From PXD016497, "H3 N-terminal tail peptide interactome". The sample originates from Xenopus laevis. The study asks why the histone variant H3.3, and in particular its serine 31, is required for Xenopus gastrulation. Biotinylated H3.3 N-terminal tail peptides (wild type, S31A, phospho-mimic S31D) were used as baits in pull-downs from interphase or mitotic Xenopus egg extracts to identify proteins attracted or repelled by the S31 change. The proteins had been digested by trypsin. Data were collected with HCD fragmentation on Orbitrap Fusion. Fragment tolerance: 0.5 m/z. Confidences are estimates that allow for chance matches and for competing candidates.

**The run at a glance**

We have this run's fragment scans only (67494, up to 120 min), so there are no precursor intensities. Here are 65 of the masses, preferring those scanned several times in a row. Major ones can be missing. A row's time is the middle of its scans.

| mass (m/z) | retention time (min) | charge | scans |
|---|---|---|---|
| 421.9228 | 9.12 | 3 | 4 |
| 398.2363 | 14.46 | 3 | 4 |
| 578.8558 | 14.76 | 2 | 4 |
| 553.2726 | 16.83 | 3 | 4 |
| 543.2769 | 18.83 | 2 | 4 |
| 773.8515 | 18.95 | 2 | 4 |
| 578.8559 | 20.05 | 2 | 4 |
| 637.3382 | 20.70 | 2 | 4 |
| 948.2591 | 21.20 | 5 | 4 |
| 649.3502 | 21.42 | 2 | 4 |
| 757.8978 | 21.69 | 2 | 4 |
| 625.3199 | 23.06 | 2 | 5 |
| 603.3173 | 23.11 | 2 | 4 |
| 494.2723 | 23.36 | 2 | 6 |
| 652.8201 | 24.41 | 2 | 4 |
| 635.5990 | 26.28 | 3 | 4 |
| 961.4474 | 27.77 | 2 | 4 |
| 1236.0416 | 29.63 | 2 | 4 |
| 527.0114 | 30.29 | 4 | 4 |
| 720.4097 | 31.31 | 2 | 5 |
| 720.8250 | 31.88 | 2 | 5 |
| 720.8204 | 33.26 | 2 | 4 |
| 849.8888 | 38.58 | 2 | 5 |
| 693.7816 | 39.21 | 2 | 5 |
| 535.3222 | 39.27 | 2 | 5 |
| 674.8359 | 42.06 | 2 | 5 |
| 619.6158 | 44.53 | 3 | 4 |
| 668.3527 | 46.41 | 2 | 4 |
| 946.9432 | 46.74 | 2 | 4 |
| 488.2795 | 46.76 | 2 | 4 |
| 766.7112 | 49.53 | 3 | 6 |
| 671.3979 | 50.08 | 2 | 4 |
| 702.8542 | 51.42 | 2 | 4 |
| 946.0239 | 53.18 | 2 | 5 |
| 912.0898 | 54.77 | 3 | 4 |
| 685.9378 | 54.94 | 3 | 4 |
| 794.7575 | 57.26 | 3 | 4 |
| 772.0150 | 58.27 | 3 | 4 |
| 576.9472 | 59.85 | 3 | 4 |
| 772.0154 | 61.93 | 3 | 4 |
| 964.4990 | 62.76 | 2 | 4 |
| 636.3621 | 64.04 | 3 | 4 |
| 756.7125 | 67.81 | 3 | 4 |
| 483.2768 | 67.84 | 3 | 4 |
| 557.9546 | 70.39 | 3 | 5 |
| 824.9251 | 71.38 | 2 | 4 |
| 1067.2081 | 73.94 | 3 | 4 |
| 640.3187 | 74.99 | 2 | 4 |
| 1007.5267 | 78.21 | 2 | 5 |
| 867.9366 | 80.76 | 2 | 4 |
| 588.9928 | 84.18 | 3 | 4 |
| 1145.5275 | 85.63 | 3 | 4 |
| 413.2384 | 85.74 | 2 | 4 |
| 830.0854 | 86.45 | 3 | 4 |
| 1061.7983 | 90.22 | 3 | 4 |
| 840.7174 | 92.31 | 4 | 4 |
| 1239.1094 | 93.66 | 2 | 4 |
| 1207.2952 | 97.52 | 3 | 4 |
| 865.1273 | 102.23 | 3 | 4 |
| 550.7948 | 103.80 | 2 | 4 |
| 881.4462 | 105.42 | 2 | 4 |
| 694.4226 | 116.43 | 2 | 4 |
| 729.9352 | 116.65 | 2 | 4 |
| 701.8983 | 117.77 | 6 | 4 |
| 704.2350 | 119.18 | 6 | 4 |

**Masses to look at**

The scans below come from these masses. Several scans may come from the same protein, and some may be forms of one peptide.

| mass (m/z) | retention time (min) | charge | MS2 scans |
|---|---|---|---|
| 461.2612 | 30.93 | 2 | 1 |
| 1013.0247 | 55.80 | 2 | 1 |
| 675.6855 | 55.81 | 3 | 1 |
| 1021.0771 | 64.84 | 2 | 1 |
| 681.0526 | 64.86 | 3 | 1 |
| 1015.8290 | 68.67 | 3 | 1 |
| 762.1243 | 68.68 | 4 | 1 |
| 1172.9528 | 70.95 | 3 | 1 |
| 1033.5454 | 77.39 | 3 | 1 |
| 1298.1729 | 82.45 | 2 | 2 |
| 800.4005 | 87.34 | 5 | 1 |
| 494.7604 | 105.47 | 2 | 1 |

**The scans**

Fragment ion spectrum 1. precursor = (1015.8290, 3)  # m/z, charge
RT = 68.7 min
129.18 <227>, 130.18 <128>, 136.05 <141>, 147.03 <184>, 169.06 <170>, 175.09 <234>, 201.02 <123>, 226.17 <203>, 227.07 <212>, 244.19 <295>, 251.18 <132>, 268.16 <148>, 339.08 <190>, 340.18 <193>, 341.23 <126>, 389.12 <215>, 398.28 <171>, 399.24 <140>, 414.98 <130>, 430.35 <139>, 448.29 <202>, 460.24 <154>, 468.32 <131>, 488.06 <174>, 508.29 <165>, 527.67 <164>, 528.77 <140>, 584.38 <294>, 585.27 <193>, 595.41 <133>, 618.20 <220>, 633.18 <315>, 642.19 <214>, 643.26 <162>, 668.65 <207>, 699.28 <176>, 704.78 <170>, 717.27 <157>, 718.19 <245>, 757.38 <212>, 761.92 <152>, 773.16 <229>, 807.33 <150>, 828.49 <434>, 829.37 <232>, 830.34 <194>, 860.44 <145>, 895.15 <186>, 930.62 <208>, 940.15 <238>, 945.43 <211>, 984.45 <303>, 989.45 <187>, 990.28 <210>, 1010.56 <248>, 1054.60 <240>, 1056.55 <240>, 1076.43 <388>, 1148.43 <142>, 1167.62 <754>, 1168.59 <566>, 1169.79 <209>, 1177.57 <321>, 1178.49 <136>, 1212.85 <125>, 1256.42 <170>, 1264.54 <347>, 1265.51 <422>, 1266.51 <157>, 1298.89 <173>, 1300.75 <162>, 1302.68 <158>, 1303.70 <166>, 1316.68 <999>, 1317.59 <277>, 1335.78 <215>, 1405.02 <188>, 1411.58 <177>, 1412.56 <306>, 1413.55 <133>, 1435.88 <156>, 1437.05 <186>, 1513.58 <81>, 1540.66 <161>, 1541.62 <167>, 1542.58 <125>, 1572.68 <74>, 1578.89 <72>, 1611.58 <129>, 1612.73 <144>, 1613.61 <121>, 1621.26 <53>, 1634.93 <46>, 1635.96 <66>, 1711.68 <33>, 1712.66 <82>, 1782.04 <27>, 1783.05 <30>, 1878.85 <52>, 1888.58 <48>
Ion assignments:
175.09	y1 +R
448.29	y4 +SAD
585.27	y5 +H
642.19	y6 +G
860.44	y8 +SM
989.45	y9 +E
1076.43	y10 +S
1177.57	y11 +T
1264.54	y12 +S
1411.58	y13 +F
1540.66	y14 +E
1611.58	y15 +A
1878.85	y18 +PAV
940.15	y18 2+
757.38	b6
828.49	b7 +A
414.98	b7 2+
1054.60	b9 +PE
1167.62	b10 +L
584.38	b10 2+
1335.78	b12 +PA
668.65	b12 2+
718.19	b13 2+ +V
1634.93	b15 +AE
1782.04	b16 +F
761.92	y14-H2O 2+
633.18	b11 2+ or y12 2+
136.05	imm. Y
829.37	b7 isotope
1168.59	b10 isotope
1178.49	y11 isotope
1541.62	y14 isotope
1612.73	y15 isotope
1783.05	b16 isotope
Rank 1: IRPNYLAPELPAVAEFSTSESMGHSADR
Confidence: 0.99

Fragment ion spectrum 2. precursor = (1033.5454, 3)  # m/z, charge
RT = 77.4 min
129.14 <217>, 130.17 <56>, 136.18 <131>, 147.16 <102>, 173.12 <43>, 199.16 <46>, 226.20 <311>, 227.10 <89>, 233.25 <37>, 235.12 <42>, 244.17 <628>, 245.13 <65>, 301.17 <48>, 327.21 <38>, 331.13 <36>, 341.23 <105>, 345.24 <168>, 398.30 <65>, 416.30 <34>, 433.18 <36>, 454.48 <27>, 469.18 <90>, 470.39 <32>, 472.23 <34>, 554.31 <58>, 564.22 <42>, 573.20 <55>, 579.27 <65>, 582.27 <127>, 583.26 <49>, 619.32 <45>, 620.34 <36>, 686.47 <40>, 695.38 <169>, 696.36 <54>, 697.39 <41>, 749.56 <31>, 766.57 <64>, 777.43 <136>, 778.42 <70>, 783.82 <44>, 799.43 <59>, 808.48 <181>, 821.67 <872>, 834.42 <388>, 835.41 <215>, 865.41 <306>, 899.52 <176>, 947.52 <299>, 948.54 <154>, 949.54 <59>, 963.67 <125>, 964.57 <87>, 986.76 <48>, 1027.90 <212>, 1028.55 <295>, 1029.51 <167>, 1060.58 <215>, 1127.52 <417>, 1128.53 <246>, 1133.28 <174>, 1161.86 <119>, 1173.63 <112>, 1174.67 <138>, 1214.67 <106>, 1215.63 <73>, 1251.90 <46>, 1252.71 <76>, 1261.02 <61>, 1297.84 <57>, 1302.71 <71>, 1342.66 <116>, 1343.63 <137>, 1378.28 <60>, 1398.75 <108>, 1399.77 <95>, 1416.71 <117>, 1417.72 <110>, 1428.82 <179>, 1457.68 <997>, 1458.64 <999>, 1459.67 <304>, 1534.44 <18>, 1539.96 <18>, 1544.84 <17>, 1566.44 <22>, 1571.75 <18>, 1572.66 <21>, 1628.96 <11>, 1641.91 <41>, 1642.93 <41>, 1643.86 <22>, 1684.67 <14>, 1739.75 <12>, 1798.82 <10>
Ion assignments:
147.16	y1 +K
244.17	y2 +P
345.24	y3 +T
173.12	y3 2+
416.30	y4 +A
579.27	y5 +Y
777.43	y7 +PT
834.42	y8 +G
947.52	y9 +L
1060.58	y10 +L
1173.63	y11 +L
1416.71	y13 +DQ
1544.84	y14 +K
1641.91	y15 +P
821.67	y15 2+
986.76	y18 2+ +SQD
235.12	b2 +AY
619.32	b5 +LRD
865.41	b7 +FV
433.18	b7 2+
1028.55	b8 +Y
1127.52	b9 +V
564.22	b9 2+
1214.67	b10 +S
1342.66	b11 +Q
1457.68	b12 +D
899.52	b15 2+ +PKD
963.67	b16 2+ +Q
1133.28	b19 2+ +LLL
1161.86	b20 2+ +G
129.14	y1-H2O
226.20	y2-H2O
327.21	y3-H2O
398.30	y4-H2O
1398.75	y13-H2O
136.18	imm. Y
778.42	y7 isotope
835.41	y8 isotope
948.54	y9 isotope
1029.51	b8 isotope
1128.53	b9 isotope
1215.63	b10 isotope
1399.77	y13-H2O isotope
1417.72	y13 isotope
1458.64	b12 isotope
1642.93	y15 isotope
Rank 1: AYLRDFVYVSQDPKDQLLLGPTYATPK
Confidence: 0.99

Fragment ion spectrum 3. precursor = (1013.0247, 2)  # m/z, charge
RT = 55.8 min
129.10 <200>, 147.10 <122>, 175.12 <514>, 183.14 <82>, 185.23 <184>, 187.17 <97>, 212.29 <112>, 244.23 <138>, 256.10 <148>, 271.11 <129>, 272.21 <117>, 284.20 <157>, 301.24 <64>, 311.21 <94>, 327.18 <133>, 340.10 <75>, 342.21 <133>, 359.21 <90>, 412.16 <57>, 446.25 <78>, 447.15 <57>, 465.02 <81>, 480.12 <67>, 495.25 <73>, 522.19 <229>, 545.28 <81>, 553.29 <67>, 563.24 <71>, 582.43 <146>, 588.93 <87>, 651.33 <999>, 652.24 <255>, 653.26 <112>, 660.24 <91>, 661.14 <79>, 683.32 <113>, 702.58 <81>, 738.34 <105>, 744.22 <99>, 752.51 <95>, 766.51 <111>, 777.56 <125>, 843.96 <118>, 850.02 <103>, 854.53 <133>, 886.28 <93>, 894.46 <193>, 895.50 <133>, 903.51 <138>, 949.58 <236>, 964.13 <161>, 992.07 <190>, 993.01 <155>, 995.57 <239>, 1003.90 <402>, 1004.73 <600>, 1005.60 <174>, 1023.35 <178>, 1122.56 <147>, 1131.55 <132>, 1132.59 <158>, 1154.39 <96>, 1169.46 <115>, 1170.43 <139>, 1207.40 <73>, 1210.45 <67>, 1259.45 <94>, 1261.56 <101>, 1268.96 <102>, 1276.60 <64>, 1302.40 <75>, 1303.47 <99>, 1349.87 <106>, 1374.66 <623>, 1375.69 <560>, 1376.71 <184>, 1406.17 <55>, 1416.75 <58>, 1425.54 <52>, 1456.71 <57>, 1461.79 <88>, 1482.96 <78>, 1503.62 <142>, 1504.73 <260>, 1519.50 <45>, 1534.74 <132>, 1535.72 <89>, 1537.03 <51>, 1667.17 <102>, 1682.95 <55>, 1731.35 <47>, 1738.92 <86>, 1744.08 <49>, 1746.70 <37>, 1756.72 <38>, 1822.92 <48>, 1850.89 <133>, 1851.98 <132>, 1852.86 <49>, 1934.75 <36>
Ion assignments:
175.12	y1 +R
359.21	y3 +AL
522.19	y4 +Y
651.33	y5 +E
894.46	y7 +QD
1023.35	y8 +E
1122.56	y9 +V
683.32	y11 2+ +SR
850.02	y14 2+ +FSV
185.23	b2 +LA
256.10	b3 +A
327.18	b4 +A
660.24	b7 +FSV
903.51	b9 +SR
1131.55	b11 +VE
1374.66	b13 +QD
1503.62	b14 +E
752.51	b14 2+
1850.89	b17 +YAL
271.11	y2-NH3
342.21	y3-NH3
1261.56	y10-NH3
1534.74	y13-NH3
446.25	a5
1003.90	precursor-H2O 2+
652.24	y5 isotope
895.50	y7 isotope
1375.69	b13 isotope
1535.72	y13-NH3 isotope
1851.98	b17 isotope
Rank 1: LAAAFSVSRVEQDEYALR
Confidence: 0.99

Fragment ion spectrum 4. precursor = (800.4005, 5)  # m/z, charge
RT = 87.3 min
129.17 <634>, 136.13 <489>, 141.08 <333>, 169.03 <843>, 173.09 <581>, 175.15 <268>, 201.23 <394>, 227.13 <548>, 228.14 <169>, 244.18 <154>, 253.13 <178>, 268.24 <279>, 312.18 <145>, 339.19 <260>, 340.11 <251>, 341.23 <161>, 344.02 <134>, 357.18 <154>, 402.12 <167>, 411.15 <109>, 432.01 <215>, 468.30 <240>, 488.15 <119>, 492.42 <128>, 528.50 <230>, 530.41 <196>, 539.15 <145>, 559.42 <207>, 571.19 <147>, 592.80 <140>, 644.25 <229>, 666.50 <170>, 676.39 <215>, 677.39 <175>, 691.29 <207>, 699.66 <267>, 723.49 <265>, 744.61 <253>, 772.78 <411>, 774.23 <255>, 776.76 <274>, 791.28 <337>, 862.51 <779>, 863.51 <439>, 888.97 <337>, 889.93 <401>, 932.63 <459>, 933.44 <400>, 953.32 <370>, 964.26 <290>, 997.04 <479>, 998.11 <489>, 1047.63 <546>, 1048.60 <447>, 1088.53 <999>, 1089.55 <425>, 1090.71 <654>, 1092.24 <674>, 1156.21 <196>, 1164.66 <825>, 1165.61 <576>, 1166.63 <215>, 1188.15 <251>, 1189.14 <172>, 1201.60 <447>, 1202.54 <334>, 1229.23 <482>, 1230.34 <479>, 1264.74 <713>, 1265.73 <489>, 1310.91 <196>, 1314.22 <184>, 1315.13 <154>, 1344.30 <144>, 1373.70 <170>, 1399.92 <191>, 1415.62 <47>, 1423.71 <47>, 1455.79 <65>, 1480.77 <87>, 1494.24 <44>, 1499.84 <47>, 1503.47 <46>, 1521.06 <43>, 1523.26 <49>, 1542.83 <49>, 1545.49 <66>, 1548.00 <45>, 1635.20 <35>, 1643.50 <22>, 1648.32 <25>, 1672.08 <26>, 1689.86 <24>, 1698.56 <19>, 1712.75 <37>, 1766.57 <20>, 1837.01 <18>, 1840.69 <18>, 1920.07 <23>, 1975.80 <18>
Ion assignments:
175.15	y1 +R
666.50	y6
744.61	y14 2+
772.78	y15 2+ +G
888.97	y17 2+ +TM
953.32	y18 2+ +E
997.04	y19 2+ +S
1047.63	y20 2+ +T
1090.71	y21 2+ +S
1164.66	y22 2+ +F
776.76	y22 3+
1229.23	y23 2+ +E
1264.74	y24 2+ +A
1314.22	y25 2+ +V
932.63	y27 3+ +PA
644.25	b5
791.28	b6 +F
862.51	b7 +A
432.01	b7 2+
1088.53	b9 +PE
1201.60	b10 +L
244.18	y2-H2O
253.13	b2-NH3
774.23	b6-NH3
339.19	a3
136.13	imm. Y
863.51	b7 isotope
1089.55	b9 isotope
1202.54	b10 isotope
Rank 1: IRPNYFAPELPAVAEFSTSETMGHSADRLAAAFSVSR via the M+2 peak
Confidence: 0.99

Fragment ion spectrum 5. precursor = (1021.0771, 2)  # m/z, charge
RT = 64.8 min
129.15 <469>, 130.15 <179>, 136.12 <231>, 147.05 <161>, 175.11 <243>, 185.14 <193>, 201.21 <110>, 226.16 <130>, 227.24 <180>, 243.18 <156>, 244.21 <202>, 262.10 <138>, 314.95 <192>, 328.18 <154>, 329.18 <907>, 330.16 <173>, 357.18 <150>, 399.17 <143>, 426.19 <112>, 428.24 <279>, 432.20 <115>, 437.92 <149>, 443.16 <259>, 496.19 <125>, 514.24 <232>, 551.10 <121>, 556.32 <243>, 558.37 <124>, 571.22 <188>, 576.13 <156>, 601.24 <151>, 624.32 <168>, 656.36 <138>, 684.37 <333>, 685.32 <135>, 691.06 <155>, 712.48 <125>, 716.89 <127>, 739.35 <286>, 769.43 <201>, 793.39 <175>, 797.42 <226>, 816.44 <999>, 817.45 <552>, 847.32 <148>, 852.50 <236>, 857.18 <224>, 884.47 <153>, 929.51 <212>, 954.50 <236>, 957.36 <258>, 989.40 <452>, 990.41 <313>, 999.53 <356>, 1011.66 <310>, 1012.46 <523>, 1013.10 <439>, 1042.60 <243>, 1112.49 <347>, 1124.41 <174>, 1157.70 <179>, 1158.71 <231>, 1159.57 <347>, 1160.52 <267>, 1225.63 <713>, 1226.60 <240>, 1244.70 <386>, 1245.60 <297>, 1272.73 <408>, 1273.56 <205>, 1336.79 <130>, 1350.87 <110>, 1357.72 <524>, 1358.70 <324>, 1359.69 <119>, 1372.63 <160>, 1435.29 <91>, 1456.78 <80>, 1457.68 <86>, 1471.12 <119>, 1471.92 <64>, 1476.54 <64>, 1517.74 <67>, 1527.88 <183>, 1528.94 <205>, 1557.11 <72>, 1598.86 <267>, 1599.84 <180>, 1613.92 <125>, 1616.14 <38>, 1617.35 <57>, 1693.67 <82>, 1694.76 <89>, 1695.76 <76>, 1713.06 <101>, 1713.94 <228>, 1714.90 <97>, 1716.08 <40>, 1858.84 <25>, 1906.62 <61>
Ion assignments:
175.11	y1 +R
329.18	y3 +PG
428.24	y4 +V
556.32	y5 +K
816.44	y7 +PY
929.51	y8 +I
1042.60	y9 +I
1157.70	y10 +D
1244.70	y11 +S
1357.72	y12 +L
1527.88	y14 +GL
1598.86	y15 +A
1713.94	y16 +D
328.18	b3 +KAQ
443.16	b4 +D
514.24	b5 +A
571.22	b6 +G
684.37	b7 +L
797.42	b8 +L
884.47	b9 +S
999.53	b10 +D
1112.49	b11 +I
1225.63	b12 +I
1613.92	b15 +PYK
1713.06	b16 +V
426.19	b4-NH3
496.19	b5-H2O
656.36	a7
769.43	a8
1012.46	precursor-H2O 2+
136.12	imm. Y
685.32	b7 isotope
817.45	y7 isotope
1226.60	b12 isotope
1245.60	y11 isotope
1358.70	y12 isotope
1528.94	y14 isotope
1599.84	y15 isotope
1714.90	y16 isotope
Rank 1: KAQDAGLLSDIIPYKVPGR
Confidence: 0.99

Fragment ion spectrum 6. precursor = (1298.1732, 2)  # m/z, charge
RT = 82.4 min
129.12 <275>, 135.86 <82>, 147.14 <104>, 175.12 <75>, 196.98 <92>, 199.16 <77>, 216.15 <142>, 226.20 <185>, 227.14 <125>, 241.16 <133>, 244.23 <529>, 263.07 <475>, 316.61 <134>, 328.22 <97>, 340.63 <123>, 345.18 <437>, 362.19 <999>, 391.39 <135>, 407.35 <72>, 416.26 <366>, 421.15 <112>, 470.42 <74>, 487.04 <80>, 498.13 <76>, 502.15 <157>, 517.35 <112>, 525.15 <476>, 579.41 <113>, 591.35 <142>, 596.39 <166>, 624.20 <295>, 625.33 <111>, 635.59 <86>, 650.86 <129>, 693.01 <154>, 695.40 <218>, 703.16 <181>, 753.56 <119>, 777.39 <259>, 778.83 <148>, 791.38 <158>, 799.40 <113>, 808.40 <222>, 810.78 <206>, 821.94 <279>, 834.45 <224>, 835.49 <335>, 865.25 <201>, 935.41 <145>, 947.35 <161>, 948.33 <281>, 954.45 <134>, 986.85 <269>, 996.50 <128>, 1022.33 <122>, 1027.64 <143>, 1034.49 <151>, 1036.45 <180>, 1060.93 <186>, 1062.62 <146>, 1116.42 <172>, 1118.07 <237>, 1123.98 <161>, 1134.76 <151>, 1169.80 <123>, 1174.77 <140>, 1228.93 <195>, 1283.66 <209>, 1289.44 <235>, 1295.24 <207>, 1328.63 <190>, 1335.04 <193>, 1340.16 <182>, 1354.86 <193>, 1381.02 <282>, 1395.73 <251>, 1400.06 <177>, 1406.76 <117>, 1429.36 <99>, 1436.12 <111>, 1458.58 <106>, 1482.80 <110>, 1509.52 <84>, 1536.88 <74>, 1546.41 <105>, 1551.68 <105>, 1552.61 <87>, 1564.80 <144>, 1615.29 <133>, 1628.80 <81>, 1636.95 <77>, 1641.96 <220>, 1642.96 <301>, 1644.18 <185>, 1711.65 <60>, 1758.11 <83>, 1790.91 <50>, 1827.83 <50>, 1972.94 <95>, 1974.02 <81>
Relative to scan 2, this peptide measures about 503.28 Da lighter. Recurring here: scan 2's y1, y2, y3, y4, y5, y7, y8 and y15. Shifted by that mass: that scan's b7 to 362.19 (b3 here), b8 to 525.15 (b4 here), b9 to 624.20 (b5 here), b12 to 954.45 (b8 here).
Ion assignments:
147.14	y1 +K
244.23	y2 +P
345.18	y3 +T
416.26	y4 +A
579.41	y5 +Y
777.39	y7 +PT
834.45	y8 +G
1641.96	y15
263.07	b2 +DF
362.19	b3 +V
525.15	b4 +Y
624.20	b5 +V
954.45	b8 +SQD
129.12	y1-H2O
226.20	y2-H2O
328.22	y3-NH3
1034.49	b9-NH3
596.39	a5
1790.91	a16
1289.44	precursor-H2O 2+
625.33	b5 isotope
Rank 1: DFVYVSQDPKDQLLLGPTYATPK
Confidence: 0.99

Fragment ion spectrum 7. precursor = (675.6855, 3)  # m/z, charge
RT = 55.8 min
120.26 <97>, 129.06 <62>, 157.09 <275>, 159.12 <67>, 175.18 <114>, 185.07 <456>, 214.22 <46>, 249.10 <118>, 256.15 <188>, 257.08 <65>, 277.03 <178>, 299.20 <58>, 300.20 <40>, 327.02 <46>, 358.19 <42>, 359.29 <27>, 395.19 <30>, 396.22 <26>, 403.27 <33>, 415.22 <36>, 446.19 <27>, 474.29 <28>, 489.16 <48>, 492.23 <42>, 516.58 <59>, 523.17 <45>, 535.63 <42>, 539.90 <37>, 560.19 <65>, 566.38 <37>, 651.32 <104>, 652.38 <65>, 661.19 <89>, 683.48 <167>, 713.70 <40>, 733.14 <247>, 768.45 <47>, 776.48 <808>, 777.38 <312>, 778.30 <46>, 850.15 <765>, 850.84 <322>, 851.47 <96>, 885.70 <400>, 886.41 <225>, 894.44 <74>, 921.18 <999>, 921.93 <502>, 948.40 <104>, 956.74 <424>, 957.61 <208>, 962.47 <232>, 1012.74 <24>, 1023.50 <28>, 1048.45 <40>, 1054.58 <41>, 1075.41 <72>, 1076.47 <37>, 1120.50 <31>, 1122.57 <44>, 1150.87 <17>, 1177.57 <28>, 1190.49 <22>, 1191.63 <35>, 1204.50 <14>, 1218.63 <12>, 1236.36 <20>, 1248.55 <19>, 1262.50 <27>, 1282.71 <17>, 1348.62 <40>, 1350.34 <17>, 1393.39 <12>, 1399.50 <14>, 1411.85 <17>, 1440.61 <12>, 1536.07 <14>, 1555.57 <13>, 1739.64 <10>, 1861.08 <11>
Same neutral mass as scan 3, in a different charge state and at about the same time. The peaks in common include that scan's b3, y1, y5, y7, y8, y9, y11 2+ and y14 2+.
Ion assignments:
175.18	y1 +R
651.32	y5
894.44	y7 +QD
1023.50	y8 +E
1122.57	y9 +V
683.48	y11 2+ +SR
733.14	y12 2+ +V
776.48	y13 2+ +S
850.15	y14 2+ +F
885.70	y15 2+ +A
921.18	y16 2+ +A
956.74	y17 2+ +A
185.07	b2 +LA
256.15	b3 +A
474.29	b5 +AF
566.38	b11 2+
1348.62	y11-NH3
886.41	b9-NH3
299.20	a4
157.09	a2 or y1-H2O
120.26	imm. F
Rank 1: LAAAFSVSRVEQDEYALR
Confidence: 0.99

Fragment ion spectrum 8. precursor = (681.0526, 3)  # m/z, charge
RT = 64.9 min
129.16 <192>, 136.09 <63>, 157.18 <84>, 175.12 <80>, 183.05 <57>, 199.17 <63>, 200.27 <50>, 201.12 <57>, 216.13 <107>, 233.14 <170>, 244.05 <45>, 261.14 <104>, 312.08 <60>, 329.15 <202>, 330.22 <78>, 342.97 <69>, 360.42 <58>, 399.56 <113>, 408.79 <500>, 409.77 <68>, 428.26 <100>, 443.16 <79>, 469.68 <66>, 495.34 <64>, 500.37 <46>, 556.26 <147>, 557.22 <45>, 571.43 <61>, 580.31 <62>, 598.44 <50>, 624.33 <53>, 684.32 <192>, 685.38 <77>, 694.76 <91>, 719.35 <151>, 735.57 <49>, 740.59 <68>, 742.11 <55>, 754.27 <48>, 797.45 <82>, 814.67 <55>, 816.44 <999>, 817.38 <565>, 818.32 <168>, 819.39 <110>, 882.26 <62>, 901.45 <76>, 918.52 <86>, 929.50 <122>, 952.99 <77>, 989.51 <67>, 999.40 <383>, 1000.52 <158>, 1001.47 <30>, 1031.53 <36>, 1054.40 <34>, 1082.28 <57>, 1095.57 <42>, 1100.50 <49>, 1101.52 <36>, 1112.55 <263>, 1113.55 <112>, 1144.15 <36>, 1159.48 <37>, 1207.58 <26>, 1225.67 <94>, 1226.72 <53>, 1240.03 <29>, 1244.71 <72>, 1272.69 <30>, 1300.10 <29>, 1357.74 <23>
The same neutral mass as scan 5, at another charge and at about the same time. Shared peaks include that scan's y1, y3, y4, y5, y7, y8, y11 and y12.
Ion assignments:
175.12	y1 +R
329.15	y3 +PG
428.26	y4 +V
556.26	y5 +K
719.35	y6 +Y
816.44	y7 +P
408.79	y7 2+
929.50	y8 +I
1244.71	y11 +SDI
1357.74	y12 +L
443.16	b4
684.32	b7 +AGL
797.45	b8 +L
999.40	b10 +SD
500.37	b10 2+
1112.55	b11 +I
1225.67	b12 +I
312.08	y3-NH3
183.05	b2-NH3
1095.57	b11-NH3
1207.58	b12-H2O
136.09	imm. Y
557.22	y5 isotope
685.38	b7 isotope
817.38	y7 isotope
1000.52	b10 isotope
1113.55	b11 isotope
1226.72	b12 isotope
Rank 1: KAQDAGLLSDIIPYKVPGR
Confidence: 0.99

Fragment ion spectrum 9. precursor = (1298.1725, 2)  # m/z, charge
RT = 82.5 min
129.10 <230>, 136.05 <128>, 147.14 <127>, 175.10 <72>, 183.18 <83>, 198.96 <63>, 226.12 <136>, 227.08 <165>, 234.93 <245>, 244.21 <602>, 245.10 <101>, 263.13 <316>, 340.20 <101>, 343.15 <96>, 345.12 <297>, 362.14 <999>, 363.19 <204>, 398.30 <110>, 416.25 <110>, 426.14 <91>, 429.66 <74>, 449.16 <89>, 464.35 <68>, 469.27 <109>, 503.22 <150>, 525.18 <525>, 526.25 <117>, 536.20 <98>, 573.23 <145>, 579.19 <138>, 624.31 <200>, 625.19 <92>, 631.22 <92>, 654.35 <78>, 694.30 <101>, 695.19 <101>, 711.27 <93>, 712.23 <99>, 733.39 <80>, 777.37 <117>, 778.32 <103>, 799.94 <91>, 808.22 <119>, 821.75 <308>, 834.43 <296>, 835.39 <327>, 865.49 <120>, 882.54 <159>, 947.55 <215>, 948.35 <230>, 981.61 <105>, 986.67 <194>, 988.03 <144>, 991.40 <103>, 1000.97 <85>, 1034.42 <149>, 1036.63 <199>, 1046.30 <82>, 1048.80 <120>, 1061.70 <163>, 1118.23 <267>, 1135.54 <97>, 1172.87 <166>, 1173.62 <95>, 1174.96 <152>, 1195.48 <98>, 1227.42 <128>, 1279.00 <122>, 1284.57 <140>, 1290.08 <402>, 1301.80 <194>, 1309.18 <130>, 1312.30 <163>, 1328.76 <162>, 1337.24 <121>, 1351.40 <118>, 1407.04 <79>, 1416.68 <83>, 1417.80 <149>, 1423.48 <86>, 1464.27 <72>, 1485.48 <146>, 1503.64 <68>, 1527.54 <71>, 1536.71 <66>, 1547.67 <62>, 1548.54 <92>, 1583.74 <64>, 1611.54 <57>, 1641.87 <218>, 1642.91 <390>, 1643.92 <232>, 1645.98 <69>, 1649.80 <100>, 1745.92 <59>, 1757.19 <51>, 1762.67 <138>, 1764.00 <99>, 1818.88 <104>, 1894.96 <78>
The same precursor as scan 6 and at about the same time. Shared peaks include that scan's y1, y2, y3, y4, y5, y7, y8 and y15.
Ion assignments:
147.14	y1 +K
244.21	y2 +P
345.12	y3 +T
416.25	y4 +A
579.19	y5 +Y
777.37	y7 +PT
834.43	y8 +G
947.55	y9 +L
1173.62	y11 +LL
1301.80	y12 +Q
1416.68	y13 +D
1641.87	y15 +PK
821.75	y15 2+
986.67	y18 2+ +SQD
263.13	b2 +DF
362.14	b3 +V
525.18	b4 +Y
624.31	b5 +V
711.27	b6 +S
1818.88	b16
129.10	y1-H2O
226.12	y2-H2O
398.30	y4-H2O
1034.42	b9-NH3
1290.08	precursor-NH3 2+
136.05	imm. Y
363.19	b3 isotope
526.25	b4 isotope
625.19	b5 isotope
Rank 1: DFVYVSQDPKDQLLLGPTYATPK
Confidence: 0.99

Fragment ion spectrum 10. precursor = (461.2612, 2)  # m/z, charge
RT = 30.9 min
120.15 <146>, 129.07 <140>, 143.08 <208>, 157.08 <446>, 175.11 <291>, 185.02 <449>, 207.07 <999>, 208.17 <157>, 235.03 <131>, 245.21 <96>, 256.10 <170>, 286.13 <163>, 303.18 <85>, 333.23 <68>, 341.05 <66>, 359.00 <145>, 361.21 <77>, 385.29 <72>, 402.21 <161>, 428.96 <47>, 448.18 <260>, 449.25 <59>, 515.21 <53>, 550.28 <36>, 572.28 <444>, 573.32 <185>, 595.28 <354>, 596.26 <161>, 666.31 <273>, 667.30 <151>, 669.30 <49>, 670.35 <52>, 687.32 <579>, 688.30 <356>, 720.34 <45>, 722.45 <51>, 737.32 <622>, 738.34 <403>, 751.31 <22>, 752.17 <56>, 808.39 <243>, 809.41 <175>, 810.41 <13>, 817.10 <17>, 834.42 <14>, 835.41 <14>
Compared with scan 7, this peptide measures about 1103.53 Da lighter. The peaks in common include that scan's b2, b3 and y1.
Ion assignments:
175.11	y1 +R
361.21	y3 +VS
448.18	y4 +S
595.28	y5 +F
666.31	y6 +A
737.32	y7 +A
808.39	y8 +A
185.02	b2 +LA
256.10	b3 +A
720.34	y7-NH3
157.08	a2 or y1-H2O
120.15	imm. F
449.25	y4 isotope
596.26	y5 isotope
667.30	y6 isotope
Rank 1: LAAAFSVSR
Confidence: 0.99

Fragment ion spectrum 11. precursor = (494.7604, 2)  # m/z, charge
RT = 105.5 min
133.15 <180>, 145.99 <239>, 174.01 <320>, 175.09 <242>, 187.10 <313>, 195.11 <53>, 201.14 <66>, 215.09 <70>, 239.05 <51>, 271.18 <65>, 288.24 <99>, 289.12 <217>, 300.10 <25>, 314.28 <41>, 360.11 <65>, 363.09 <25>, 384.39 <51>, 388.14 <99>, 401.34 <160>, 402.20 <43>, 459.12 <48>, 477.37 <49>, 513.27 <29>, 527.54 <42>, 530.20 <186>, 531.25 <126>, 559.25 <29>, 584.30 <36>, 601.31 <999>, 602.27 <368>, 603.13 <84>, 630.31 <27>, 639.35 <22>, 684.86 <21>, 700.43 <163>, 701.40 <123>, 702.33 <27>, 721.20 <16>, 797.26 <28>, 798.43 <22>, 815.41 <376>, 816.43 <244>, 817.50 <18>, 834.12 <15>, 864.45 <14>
Ion assignments:
175.09	y1 +R
288.24	y2 +L
401.34	y3 +L
530.20	y4 +E
601.31	y5 +A
700.43	y6 +V
815.41	y7 +D
174.01	b1 +[Acetyl]-M
289.12	b2 +D
388.14	b3 +V
459.12	b4 +A
513.27	y4-NH3
584.30	y5-NH3
145.99	a1
360.11	a3
402.20	y3 isotope
602.27	y5 isotope
816.43	y7 isotope
Rank 1: [Acetyl]-MDVAELLR
Confidence: 0.99

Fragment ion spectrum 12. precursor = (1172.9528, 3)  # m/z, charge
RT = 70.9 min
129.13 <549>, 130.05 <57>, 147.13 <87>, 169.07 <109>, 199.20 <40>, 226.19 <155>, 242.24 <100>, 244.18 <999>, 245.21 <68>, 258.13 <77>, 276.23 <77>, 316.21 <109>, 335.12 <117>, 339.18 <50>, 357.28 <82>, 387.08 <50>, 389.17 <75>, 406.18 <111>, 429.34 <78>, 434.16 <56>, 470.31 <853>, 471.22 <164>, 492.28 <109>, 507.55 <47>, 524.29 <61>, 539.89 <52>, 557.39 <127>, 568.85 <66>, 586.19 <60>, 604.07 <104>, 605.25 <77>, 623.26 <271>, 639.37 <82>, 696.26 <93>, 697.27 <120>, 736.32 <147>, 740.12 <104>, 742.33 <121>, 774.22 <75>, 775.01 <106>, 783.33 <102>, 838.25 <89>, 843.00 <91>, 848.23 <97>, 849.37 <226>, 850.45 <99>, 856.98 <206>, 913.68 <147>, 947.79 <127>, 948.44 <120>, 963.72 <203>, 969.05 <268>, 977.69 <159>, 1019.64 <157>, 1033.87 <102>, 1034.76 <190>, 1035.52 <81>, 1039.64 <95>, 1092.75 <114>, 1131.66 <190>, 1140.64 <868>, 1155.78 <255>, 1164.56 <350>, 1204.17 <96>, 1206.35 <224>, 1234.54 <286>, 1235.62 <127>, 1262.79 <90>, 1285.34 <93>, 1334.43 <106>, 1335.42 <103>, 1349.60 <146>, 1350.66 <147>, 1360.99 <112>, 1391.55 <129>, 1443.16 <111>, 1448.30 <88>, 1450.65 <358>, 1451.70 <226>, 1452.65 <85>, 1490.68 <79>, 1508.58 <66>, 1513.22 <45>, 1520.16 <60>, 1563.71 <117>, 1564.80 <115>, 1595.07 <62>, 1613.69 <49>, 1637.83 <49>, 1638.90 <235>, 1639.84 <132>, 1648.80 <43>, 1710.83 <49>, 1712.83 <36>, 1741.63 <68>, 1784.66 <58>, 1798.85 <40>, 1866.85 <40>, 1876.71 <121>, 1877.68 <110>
Ion assignments:
147.13	y1 +K
276.23	y2 +E
492.28	y4 +SE
623.26	y5 +M
736.32	y6 +I
849.37	y7 +L
948.44	y8 +V
1019.64	y9 +A
1234.54	y12 +GAS
1349.60	y13 +D
1450.65	y14 +T
1563.71	y15 +L
1710.83	y16 +F
1092.75	y32 3+
242.24	b2 +LK
339.18	b3 +P
557.39	b5 +AF
977.69	b19 2+
1206.35	b24 2+
1285.34	b26 2+ +SA
1391.55	b28 2+ +VL
1513.22	b30 2+ +IM
129.13	y1-H2O
258.13	y2-H2O
387.08	y3-H2O
1866.85	y18-H2O
850.45	y7 isotope
1235.62	y12 isotope
1350.66	y13 isotope
1451.70	y14 isotope
1564.80	y15 isotope
Rank 1: LKPAFIKPHGSVTAANSSFLTDGASAVLIMSEEK
Confidence: 0.99

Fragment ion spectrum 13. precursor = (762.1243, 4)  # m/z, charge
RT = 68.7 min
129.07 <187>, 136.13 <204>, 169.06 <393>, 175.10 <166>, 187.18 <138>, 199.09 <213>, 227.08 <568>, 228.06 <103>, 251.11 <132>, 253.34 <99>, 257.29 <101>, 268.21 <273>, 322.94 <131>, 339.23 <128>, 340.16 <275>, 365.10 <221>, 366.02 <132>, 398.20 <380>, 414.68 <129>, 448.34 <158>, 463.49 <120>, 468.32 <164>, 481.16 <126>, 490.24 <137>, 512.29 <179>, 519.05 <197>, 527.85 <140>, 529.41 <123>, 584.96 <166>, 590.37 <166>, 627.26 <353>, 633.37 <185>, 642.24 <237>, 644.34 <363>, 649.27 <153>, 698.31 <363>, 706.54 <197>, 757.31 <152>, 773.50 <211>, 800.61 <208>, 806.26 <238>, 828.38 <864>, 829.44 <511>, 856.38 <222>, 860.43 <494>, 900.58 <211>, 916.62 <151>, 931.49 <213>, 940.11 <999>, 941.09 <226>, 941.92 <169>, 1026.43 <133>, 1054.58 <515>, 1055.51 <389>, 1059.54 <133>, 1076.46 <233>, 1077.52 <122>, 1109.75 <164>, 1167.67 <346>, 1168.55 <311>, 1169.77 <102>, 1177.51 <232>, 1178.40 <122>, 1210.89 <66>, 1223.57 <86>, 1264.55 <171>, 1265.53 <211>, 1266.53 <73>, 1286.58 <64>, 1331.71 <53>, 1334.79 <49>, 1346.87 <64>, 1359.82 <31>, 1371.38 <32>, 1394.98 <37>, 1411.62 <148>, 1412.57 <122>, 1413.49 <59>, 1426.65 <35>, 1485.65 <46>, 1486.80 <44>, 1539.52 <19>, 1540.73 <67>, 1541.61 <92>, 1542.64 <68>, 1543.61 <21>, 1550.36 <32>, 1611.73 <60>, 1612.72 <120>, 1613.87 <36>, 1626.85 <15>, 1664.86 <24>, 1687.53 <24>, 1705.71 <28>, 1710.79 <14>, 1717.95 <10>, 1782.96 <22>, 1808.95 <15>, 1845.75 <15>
Same neutral mass as scan 1, at another charge and at about the same time. The peaks in common include scan 1's y8, y10, y11, y12, y13, y14, y15 and y18 2+.
Ion assignments:
175.10	y1 +R
448.34	y4 +SAD
642.24	y6 +GH
860.43	y8 +SM
1076.46	y10 +SE
1177.51	y11 +T
1264.55	y12 +S
1411.62	y13 +F
706.54	y13 2+
1540.73	y14 +E
1611.73	y15 +A
806.26	y15 2+
1710.79	y16 +V
940.11	y18 2+ +PA
627.26	y18 3+
1109.75	y21 2+ +PEL
481.16	b4
644.34	b5 +Y
322.94	b5 2+
828.38	b7 +LA
414.68	b7 2+
463.49	b8 2+ +P
1054.58	b9 +E
527.85	b9 2+
1167.67	b10 +L
339.23	a3
136.13	imm. Y
829.44	b7 isotope
1055.51	b9 isotope
1077.52	y10 isotope
1168.55	b10 isotope
1178.40	y11 isotope
1412.57	y13 isotope
Rank 1: IRPNYLAPELPAVAEFSTSESMGHSADR
Confidence: 0.99

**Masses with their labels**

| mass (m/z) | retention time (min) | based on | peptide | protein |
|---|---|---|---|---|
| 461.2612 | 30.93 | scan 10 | LAAAFSVSR | Trifunctional enzyme subunit beta, mitochondrial (A0A974HKZ7) |
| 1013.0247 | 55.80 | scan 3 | LAAAFSVSRVEQDEYALR | Trifunctional enzyme subunit beta, mitochondrial (A0A974HKZ7) |
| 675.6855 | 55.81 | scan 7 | LAAAFSVSRVEQDEYALR | Trifunctional enzyme subunit beta, mitochondrial (A0A974HKZ7) |
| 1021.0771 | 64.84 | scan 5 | KAQDAGLLSDIIPYKVPGR | Trifunctional enzyme subunit beta, mitochondrial (A0A974HKZ7) |
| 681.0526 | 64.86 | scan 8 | KAQDAGLLSDIIPYKVPGR | Trifunctional enzyme subunit beta, mitochondrial (A0A974HKZ7) |
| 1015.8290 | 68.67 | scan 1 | IRPNYLAPELPAVAEFSTSESMGHSADR | a variant or close relative of Trifunctional enzyme subunit beta, mitochondrial (A0A974HKZ7) |
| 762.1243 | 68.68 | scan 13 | IRPNYLAPELPAVAEFSTSESMGHSADR | a variant or close relative of Trifunctional enzyme subunit beta, mitochondrial (A0A974HKZ7) |
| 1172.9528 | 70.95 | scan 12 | LKPAFIKPHGSVTAANSSFLTDGASAVLIMSEEK | Trifunctional enzyme subunit beta, mitochondrial (A0A974HKZ7) |
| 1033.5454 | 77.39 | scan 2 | AYLRDFVYVSQDPKDQLLLGPTYATPK | Trifunctional enzyme subunit beta, mitochondrial (A0A974HKZ7) |
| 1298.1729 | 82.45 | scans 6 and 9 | DFVYVSQDPKDQLLLGPTYATPK | Trifunctional enzyme subunit beta, mitochondrial (A0A974HKZ7) |
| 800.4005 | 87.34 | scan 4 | IRPNYFAPELPAVAEFSTSETMGHSADRLAAAFSVSR via the M+2 peak | Trifunctional enzyme subunit beta, mitochondrial (A0A974HKZ7) |
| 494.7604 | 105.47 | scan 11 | [Acetyl]-MDVAELLR | ctnnbl1.S |

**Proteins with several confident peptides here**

- Scans 1, 2, 3, 4, 5, 6, 7, 8, 9, 10, 12 and 13: 8 peptides of Trifunctional enzyme subunit beta, mitochondrial (XELAEV_18028316mg, A0A974HKZ7) or of its close relatives.